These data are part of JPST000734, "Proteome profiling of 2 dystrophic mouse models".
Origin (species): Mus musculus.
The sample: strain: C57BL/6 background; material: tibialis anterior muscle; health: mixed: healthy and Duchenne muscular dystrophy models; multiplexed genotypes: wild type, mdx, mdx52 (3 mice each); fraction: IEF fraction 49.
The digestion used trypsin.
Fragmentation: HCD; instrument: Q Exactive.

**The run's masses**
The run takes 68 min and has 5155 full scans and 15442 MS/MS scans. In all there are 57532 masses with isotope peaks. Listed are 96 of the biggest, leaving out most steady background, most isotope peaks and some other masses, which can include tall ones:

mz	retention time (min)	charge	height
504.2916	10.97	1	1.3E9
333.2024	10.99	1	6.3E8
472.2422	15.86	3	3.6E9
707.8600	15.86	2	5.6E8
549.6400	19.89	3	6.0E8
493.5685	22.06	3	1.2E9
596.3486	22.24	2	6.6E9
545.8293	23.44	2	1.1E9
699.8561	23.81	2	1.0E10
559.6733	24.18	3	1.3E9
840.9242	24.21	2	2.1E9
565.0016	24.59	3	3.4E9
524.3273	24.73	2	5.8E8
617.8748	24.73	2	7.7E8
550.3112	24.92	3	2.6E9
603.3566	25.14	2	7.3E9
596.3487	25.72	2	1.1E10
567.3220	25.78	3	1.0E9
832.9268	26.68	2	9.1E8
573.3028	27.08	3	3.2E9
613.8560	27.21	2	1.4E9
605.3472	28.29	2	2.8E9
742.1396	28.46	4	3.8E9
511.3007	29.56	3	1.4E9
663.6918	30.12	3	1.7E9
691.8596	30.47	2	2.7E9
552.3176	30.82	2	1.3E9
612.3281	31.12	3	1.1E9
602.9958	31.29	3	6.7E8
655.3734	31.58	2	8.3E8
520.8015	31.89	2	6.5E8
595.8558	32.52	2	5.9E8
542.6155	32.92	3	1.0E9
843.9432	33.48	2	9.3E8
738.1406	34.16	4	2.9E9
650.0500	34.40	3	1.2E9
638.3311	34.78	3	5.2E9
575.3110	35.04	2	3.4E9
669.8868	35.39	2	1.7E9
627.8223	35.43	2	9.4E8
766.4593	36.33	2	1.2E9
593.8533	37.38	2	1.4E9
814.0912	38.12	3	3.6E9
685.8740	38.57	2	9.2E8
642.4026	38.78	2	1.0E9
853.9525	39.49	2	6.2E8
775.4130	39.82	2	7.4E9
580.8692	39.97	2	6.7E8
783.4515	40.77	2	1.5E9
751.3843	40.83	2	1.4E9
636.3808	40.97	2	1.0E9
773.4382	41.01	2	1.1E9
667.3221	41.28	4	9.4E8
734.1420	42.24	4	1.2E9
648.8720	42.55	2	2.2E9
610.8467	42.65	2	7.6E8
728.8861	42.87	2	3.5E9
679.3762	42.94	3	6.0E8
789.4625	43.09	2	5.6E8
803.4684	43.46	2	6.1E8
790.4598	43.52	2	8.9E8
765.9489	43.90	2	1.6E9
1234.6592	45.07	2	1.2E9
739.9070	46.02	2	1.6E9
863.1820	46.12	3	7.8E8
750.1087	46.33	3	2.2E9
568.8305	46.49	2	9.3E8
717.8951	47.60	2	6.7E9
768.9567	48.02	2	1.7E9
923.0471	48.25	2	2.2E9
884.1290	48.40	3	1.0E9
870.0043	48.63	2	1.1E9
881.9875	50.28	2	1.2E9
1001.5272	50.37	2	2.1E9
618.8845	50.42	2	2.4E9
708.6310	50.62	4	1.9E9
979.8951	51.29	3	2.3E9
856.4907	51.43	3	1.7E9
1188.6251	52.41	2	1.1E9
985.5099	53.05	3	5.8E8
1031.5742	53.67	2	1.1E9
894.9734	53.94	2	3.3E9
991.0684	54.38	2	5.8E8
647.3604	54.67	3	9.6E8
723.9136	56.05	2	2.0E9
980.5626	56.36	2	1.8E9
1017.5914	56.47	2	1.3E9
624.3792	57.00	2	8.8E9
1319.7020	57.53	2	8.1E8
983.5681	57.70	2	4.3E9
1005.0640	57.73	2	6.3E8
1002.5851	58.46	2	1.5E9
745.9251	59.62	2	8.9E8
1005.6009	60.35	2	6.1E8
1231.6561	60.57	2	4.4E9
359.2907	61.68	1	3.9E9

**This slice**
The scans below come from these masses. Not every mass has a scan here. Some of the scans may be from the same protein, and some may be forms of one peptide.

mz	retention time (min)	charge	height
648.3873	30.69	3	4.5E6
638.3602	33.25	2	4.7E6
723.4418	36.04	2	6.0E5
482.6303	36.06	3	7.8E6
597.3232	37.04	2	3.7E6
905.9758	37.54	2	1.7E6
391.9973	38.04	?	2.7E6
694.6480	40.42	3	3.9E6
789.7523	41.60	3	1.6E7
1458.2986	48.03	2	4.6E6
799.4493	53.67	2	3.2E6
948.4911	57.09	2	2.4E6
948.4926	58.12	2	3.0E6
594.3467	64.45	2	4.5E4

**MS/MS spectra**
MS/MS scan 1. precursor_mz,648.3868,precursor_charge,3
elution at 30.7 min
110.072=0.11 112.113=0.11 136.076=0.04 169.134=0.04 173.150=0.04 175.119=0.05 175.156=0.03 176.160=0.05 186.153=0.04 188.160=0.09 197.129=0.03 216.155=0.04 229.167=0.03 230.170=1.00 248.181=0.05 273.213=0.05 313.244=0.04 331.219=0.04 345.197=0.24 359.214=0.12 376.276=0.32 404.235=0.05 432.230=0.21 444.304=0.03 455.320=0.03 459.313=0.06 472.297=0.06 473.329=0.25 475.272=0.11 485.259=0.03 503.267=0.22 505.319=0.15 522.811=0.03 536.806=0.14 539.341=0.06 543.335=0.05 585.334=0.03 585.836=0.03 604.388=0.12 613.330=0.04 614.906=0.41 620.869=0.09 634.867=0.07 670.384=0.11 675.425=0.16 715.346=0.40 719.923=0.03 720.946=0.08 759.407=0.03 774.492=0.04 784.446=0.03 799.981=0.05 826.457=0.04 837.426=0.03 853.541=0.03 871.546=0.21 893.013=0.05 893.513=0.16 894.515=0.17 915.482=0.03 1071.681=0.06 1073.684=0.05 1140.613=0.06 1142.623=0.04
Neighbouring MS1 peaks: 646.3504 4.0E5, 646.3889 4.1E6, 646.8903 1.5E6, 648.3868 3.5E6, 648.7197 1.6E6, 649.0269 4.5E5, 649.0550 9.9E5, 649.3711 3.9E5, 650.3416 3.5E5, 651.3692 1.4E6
Likeliest peptide: (+229.16)-DSAPDK(+229.16)PVAVEK(+229.16) [near certain, 99%]
Protein: Histone-lysine N-methyltransferase EHMT1 (Ehmt1, Q5DW34)
Fragment ions:
230.170	intact tag
614.906	y7^2+
715.346	b5
376.276	y1
345.197	b1
503.267	b3
871.546	y6
432.230	b2
675.425	y4
505.319	y2
536.806	b6^2+
604.388	y3
475.272	a3
670.384	b9^2+
720.946	y9^2+
634.867	b8^2+
404.235	a2
799.981	y11^2+
169.134	int PV-CO
774.492	y5
853.541	y6-H2O
585.836	b7^2+ 13C
485.259	b3-H2O
585.334	b7^2+
197.129	int PV
455.320	int K(+229.16)P
784.446	b11^2+
719.923	b10^2+

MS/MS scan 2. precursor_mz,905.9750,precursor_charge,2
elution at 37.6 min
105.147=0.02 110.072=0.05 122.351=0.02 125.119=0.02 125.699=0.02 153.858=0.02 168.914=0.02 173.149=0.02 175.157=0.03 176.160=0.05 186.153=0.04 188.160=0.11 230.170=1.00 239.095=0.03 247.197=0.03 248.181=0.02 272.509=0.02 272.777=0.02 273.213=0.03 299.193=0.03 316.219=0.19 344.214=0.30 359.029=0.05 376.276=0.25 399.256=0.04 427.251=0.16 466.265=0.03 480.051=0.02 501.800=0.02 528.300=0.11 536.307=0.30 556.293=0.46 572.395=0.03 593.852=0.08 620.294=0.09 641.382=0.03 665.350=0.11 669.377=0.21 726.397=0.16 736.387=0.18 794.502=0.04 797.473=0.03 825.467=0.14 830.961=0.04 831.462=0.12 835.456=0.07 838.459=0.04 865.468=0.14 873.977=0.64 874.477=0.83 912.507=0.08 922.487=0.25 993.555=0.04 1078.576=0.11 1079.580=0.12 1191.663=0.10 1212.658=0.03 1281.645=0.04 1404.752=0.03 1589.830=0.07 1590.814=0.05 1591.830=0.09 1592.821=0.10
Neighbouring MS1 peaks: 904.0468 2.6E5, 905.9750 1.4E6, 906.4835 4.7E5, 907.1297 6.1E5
Likeliest peptide: (+229.16)-NM(+15.99)EIGVSVAEC(+57.02)K(+229.16) [near certain, 99%]
Protein: PALM2-AKAP2 fusion protein (Pakap, O54931)
Fragment ions:
230.170	intact tag
874.477	p-CH4SO^2+ 13C
873.977	p-CH4SO^2+
556.293	b3-CH4SO
536.307	y2
344.214	b1
922.487	y6
376.276	y1
669.377	b4-CH4SO
316.219	a1
736.387	y4
427.251	b2-CH4SO
726.397	b5-CH4SO
825.467	b6-CH4SO
1079.580	y8 13C
1078.576	y8
665.350	y3
1191.663	y9
620.294	b3
912.507	b7-CH4SO
835.456	y5

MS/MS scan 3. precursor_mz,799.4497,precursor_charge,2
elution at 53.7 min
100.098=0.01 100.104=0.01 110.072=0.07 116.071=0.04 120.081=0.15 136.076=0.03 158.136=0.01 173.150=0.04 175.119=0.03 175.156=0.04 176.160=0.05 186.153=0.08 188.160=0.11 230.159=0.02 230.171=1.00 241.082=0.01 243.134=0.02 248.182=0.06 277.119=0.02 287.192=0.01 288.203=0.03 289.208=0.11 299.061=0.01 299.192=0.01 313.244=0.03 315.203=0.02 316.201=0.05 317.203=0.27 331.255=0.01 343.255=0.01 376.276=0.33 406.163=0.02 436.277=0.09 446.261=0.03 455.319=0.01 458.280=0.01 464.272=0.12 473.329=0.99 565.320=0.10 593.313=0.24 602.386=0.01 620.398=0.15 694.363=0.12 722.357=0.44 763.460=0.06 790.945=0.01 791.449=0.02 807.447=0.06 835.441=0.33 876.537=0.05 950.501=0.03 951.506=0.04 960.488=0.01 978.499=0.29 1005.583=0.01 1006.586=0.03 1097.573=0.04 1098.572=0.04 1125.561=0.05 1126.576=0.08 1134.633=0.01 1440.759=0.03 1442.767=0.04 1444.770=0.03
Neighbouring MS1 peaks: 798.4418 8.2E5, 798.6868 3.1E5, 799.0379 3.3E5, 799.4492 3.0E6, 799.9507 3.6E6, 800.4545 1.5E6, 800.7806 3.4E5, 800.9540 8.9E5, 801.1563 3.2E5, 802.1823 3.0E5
Likeliest peptide: (+229.16)-SFEELE(+14.02)FPK(+229.16) [very likely, 90%]
Protein: Phosphorylase b kinase regulatory subunit beta (Phkb, Q7TSH2)
Fragment ions:
230.171	intact tag
473.329	y2
722.357	b4
376.276	y1
835.441	b5
978.499	b6
317.203	b1
593.313	b3
120.081	imm F
620.398	y3
694.363	a4
464.272	b2
289.208	a1
565.320	a3
436.277	a2
807.447	a5
763.460	y4
876.537	y5
1125.561	b7
1098.572	a7 13C
1097.573	a7
951.506	a6 13C
950.501	a6
446.261	b2-H2O
243.134	int EL
277.119	int FE
406.163	int FEE
960.488	b6-H2O
1005.583	y6
455.319	y2-H2O
1134.633	y7
602.386	y3-H2O

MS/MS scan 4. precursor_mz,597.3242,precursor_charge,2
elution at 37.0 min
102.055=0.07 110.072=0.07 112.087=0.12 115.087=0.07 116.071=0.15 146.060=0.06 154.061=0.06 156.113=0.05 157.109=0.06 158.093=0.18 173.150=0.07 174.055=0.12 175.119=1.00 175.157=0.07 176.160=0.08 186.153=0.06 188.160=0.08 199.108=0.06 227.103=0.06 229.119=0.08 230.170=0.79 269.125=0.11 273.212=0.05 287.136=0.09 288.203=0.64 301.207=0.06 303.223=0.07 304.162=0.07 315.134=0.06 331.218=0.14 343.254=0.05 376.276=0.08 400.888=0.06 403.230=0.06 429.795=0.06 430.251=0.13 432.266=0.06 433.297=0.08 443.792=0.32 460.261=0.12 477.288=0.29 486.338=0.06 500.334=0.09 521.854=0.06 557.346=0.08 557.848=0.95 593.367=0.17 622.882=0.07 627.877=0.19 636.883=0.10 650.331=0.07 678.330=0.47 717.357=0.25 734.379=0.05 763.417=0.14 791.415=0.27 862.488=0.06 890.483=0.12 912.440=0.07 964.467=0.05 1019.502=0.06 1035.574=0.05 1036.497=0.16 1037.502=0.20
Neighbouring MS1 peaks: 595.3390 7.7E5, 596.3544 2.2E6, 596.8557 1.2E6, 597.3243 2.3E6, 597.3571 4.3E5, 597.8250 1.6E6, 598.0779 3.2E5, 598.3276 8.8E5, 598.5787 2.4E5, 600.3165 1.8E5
Likeliest peptide: (+229.16)-TEW(+31.99)LVER [very likely, 90%]
Protein: Mitochondrial intermediate peptidase (Mipep, A6H611)
Fragment ions:
175.119	y1
230.170	intact tag
678.330	b3
791.415	b4
717.357	y5-NH3
158.093	y1-NH3
763.417	a4
331.218	b1
112.087	imm R-NH3
460.261	b2
890.483	b5
287.136	y2-NH3
102.055	imm E
304.162	y2
650.331	a3
303.223	a1
157.109	y1-H2O
403.230	y3
862.488	a5
432.266	a2
734.379	y5

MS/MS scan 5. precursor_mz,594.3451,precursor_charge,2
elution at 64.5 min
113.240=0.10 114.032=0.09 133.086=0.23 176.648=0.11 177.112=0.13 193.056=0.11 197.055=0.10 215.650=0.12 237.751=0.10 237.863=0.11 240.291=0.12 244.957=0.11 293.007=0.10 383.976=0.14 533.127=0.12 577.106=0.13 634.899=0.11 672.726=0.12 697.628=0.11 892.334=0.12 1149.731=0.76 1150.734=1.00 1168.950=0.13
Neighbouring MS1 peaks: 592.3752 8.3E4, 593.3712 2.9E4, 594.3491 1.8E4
Likeliest peptide: unknown

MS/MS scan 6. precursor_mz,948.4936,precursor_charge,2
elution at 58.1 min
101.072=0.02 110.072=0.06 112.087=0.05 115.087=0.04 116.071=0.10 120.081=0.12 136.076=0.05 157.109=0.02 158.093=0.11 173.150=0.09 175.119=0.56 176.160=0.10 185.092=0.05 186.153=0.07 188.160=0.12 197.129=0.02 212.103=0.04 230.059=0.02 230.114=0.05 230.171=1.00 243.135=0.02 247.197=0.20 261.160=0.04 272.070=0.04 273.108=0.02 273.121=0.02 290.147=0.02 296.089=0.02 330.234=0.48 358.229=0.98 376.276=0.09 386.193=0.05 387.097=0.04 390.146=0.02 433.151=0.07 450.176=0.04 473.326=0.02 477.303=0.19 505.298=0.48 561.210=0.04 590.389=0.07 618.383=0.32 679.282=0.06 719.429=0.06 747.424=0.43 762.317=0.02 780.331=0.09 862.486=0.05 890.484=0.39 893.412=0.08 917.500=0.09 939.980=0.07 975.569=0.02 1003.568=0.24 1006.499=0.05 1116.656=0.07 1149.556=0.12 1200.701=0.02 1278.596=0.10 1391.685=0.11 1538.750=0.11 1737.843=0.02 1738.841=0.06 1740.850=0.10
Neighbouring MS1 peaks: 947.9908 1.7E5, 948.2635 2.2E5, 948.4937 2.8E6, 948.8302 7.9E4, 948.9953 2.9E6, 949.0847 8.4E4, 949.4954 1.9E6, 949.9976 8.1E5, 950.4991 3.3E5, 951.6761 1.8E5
Likeliest peptide: (+229.16)-QFLEE(+14.02)LLTTQC(+57.02)DR [very likely, 90%]
Protein: Myosin regulatory light chain 11 (Myl11, P97457)
Fragment ions:
230.171	intact tag
358.229	b1
175.119	y1
505.298	b2
330.234	a1
747.424	b4
890.484	b5
618.383	b3
1003.568	b6
477.303	a2
120.081	imm F
1149.556	y9
1391.685	y11
158.093	y1-NH3
1538.750	y12
1278.596	y10
780.331	y6
893.412	y7
590.389	a3
433.151	y3-NH3
1116.656	b7
939.980	p-NH3^2+
679.282	y5
719.429	a4
1006.499	y8
862.486	a5
230.114	int TQ
112.087	imm R-NH3
386.193	int LEE(+14.02)
450.176	y3
261.160	int FL
561.210	y4-NH3
212.103	int TQ-H2O
243.135	int LE
290.147	y2
273.108	int EE(+14.02)
762.317	y6-H2O
101.072	imm Q
975.569	a6
157.109	y1-H2O
273.121	y2-NH3
390.146	int TQC(+57.02)

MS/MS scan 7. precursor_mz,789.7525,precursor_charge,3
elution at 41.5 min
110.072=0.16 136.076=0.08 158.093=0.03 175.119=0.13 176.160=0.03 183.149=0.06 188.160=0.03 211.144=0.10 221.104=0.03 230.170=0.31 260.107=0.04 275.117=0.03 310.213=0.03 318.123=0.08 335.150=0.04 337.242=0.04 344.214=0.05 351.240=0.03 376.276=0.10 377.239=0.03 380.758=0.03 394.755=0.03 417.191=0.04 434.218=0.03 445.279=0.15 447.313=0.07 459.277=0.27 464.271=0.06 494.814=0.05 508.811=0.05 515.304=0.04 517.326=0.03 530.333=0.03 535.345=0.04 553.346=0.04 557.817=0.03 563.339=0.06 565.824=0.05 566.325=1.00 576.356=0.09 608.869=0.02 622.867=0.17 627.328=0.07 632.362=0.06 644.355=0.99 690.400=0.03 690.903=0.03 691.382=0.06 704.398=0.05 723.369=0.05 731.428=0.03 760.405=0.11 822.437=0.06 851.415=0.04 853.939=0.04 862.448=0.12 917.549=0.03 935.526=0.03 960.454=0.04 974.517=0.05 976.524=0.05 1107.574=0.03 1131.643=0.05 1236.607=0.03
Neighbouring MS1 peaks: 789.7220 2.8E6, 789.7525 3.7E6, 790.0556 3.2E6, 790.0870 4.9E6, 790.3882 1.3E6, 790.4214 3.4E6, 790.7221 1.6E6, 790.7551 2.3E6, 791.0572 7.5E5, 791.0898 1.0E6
Likeliest peptide: (+229.16)-NK(+229.16)SEVDLYNSDPLVC(+57.02)R [near certain, 99%]
Protein: Monoglyceride lipase (Mgll, O35678)
Fragment ions:
566.325	b6^2+
644.355	y5
230.170	intact tag
459.277	b4^2+
622.867	b7^2+
175.119	y1
862.448	b11^2+
211.144	int PL
318.123	y2-NH3
136.076	imm Y
627.328	y5-NH3
183.149	int PL-CO
508.811	b5^2+
704.398	b8^2+
344.214	b1
1131.643	b6
335.150	y2
853.939	b11-NH3^2+
960.454	y8
260.107	int VC(+57.02)
417.191	y3-NH3
1236.607	y10
351.240	b2^2+
310.213	int PLV
557.817	b6-NH3^2+
394.755	b3^2+
917.549	b4
158.093	y1-NH3
434.218	y3

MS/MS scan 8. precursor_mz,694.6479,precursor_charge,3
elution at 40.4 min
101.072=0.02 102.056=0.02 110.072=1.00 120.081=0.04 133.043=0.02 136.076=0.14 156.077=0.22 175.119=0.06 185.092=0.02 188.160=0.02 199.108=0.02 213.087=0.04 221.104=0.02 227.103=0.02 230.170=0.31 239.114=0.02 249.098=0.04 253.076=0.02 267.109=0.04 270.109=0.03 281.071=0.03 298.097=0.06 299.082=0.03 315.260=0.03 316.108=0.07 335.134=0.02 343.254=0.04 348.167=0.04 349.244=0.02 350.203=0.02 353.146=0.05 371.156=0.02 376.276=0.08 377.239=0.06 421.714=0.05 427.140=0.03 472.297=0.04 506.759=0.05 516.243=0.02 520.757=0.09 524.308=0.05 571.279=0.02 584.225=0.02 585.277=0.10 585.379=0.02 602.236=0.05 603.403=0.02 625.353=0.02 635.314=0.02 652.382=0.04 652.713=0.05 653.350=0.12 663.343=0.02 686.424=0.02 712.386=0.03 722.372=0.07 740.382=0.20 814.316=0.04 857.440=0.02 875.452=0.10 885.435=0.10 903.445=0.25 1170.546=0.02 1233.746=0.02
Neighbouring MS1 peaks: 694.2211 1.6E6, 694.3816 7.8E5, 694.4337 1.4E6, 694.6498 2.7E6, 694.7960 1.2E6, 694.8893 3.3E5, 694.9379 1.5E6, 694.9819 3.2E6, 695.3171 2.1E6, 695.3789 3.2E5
Likeliest peptide: (+229.16)-FFESYHEVPDGTQC(+57.02)H [near certain, 99%]
Protein: NADH dehydrogenase [ubiquinone] 1 alpha subcomplex subunit 11 (Ndufa11, Q9D8B4)
Fragment ions:
110.072	imm H
230.170	intact tag
903.445	b5
156.077	y1
740.382	b4
136.076	imm Y
653.350	b3
585.277	b7^2+
875.452	a5
885.435	b5-H2O
520.757	b6^2+
722.372	b4-H2O
316.108	y2
298.097	y2-H2O
377.239	b1
524.308	b2
602.236	y5
249.098	int HE-H2O
814.316	y7
267.109	int HE
120.081	imm F
213.087	int PD
427.140	y3-NH3
712.386	a4
270.109	int PDG
102.056	imm E
101.072	imm Q
239.114	int HE-CO
625.353	a3
371.156	int PDGT
185.092	int PD-CO
584.225	y5-H2O
133.043	imm C(cam)
349.244	a1

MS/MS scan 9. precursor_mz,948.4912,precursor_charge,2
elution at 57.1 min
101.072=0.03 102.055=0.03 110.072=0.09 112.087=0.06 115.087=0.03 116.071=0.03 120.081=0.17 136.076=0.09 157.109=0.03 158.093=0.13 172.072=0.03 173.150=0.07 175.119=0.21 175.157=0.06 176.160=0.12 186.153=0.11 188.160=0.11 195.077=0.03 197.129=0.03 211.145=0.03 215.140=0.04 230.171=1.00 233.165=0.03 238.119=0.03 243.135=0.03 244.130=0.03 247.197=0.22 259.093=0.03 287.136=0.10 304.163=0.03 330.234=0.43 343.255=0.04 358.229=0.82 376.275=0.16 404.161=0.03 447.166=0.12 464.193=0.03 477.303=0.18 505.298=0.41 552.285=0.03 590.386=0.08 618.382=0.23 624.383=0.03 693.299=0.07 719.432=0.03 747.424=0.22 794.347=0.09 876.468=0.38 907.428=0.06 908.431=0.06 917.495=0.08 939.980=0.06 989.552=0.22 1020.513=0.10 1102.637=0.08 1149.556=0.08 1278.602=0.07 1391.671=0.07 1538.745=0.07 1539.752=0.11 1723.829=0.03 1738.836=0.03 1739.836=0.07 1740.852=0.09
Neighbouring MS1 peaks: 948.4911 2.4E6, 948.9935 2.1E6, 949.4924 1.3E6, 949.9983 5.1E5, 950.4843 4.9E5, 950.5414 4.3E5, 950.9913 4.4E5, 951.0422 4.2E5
Likeliest peptide: unidentified

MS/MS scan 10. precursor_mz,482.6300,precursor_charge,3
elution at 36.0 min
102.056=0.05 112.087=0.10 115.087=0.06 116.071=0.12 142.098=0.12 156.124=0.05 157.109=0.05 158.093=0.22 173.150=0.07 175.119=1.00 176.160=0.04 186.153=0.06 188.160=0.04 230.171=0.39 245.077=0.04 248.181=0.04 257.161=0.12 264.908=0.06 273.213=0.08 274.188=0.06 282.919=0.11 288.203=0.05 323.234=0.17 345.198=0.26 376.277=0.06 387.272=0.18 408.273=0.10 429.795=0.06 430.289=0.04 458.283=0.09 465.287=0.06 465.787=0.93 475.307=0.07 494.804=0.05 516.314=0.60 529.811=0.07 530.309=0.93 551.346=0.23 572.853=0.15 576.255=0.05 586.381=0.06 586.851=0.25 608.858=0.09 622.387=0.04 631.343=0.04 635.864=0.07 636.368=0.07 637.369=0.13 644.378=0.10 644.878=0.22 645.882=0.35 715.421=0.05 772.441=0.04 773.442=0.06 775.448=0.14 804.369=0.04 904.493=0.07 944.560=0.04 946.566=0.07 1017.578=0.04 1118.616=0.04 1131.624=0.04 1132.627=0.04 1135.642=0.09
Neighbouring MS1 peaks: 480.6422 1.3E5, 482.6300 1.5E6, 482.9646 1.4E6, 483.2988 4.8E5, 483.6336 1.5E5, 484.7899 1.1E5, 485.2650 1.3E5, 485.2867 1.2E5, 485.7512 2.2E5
Likeliest peptide: (+229.16)-DLK(+229.16)DEIVR [near certain, 99%]
Protein: Desmoplakin (Dsp, E9Q557)
Fragment ions:
175.119	y1
530.309	b5^2+
465.787	b4^2+
516.314	y4
230.171	intact tag
345.198	b1
586.851	b6^2+
551.346	y7^2+
158.093	y1-NH3
387.272	y3
257.161	y2-NH3
408.273	b3^2+
112.087	imm R-NH3
458.283	b2
586.381	int LK(+229.16)D
274.188	y2
715.421	int LK(+229.16)DE
157.109	y1-H2O
494.804	y6^2+
102.056	imm E
631.343	y5
245.077	int DE
430.289	a2

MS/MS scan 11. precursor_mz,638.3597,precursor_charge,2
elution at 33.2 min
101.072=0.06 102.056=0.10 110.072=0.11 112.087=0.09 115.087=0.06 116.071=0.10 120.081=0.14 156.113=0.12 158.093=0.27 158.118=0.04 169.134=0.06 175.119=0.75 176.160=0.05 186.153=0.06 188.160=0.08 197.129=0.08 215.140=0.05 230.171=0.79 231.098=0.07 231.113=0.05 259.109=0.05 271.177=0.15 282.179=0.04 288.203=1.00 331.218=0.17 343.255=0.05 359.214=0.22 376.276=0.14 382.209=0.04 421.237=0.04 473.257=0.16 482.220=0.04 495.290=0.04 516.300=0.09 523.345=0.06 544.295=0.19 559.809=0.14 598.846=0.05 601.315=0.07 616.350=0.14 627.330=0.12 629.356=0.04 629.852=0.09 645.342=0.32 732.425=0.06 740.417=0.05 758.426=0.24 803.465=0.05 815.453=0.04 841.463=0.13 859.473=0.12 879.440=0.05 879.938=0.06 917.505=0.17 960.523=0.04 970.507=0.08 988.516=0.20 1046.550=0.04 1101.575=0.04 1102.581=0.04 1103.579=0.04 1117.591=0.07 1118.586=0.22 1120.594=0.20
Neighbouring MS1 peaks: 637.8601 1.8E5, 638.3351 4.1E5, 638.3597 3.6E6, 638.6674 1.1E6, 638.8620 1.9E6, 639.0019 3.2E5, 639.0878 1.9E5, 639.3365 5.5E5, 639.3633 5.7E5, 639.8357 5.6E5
Likeliest peptide: (+229.16)-ENATLTELR [near certain, 99%]
Protein: Tropomodulin-4 (Tmod4, Q9JLH8)
Fragment ions:
288.203	y2
230.171	intact tag
175.119	y1
645.342	b4
158.093	y1-NH3
758.426	b5
359.214	b1
988.516	b7
544.295	b3
331.218	a1
917.505	y8
473.257	b2
271.177	y2-NH3
841.463	b6-H2O
859.473	b6
627.330	b4-H2O
102.056	imm E
112.087	imm R-NH3
516.300	a3
629.852	p-NH3^2+
197.129	int TL-H2O
970.507	b7-H2O
231.098	int TE
732.425	y6
740.417	b5-H2O
803.465	y7
215.140	int TL
629.356	p-H2O^2+
960.523	a7

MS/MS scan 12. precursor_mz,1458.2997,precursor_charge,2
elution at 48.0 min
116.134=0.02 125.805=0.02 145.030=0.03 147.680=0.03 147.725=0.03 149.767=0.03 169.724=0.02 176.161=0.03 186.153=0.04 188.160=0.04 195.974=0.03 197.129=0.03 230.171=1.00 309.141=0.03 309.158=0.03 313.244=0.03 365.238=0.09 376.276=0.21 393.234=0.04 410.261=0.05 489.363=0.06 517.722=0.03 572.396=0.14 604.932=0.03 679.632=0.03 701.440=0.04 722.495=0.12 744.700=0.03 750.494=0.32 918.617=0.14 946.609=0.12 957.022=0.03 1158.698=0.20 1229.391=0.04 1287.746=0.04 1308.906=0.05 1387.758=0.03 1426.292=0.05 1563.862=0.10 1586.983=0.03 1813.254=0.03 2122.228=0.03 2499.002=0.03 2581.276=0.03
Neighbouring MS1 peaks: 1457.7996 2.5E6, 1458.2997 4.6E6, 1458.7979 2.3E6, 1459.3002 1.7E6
Likeliest peptide: (+229.16)-YK(+229.16)PVPDEPPNPTNIEEM(+15.99)LK(+229.16) isolated at M+1 [likely, 65%] or (+229.16)-YK(+229.16)PVPDEP(+15.99)PNPTNIEEMLK(+229.16) isolated at M+1 [long shot, 10%] or (+229.16)-YK(+229.16)PVPDEPP(+15.99)NPTNIEEMLK(+229.16) isolated at M+1 [long shot, 10%] or (+229.16)-YK(+229.16)PVPDEPPNP(+15.99)TNIEEMLK(+229.16) isolated at M+1 [long shot, 10%]
Localization is not certain.
Protein: Tropomodulin-4 (Tmod4, Q9JLH8)
Fragment ions (best match):
230.171	intact tag
750.494	b2
376.276	y1
1158.698	b6
572.396	y3-CH4SO
918.617	a4
946.609	b4
722.495	a2
1563.862	y12-CH4SO
365.238	a1
489.363	y2
393.234	b1
1287.746	b7
701.440	y4-CH4SO
309.158	int PPN

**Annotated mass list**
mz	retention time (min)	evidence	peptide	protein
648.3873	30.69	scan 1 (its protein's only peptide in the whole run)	(+229.16)-DSAPDK(+229.16)PVAVEK(+229.16)	Ehmt1 (rests on one peptide)
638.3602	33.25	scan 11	(+229.16)-ENATLTELR	Tmod4
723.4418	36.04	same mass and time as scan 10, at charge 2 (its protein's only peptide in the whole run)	(+229.16)-DLK(+229.16)DEIVR	Dsp (rests on one peptide)
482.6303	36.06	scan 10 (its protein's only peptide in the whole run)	(+229.16)-DLK(+229.16)DEIVR	Dsp (rests on one peptide)
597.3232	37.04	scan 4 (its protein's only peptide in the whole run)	(+229.16)-TEW(+31.99)LVER	Mipep (rests on one peptide)
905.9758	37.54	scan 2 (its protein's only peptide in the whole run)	(+229.16)-NM(+15.99)EIGVSVAEC(+57.02)K(+229.16)	Pakap (rests on one peptide)
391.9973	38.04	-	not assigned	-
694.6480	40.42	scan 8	(+229.16)-FFESYHEVPDGTQC(+57.02)H	Ndufa11
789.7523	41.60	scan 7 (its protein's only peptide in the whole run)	(+229.16)-NK(+229.16)SEVDLYNSDPLVC(+57.02)R	Mgll (rests on one peptide)
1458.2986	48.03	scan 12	(+229.16)-YK(+229.16)PVPDEPPNPTNIEEM(+15.99)LK(+229.16) isolated at M+1 (site uncertain)	Tmod4
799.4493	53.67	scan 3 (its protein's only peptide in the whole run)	(+229.16)-SFEELE(+14.02)FPK(+229.16)	Phkb (rests on one peptide)
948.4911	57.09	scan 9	not assigned	-
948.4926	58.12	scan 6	(+229.16)-QFLEE(+14.02)LLTTQC(+57.02)DR	Myl11
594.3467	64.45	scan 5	not assigned	-

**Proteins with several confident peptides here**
- Scans 11 and 12: 2 peptides of Tropomodulin-4 (Tmod4, Q9JLH8). These scans cover residues 170-188 and 278-286 of its 345 residues.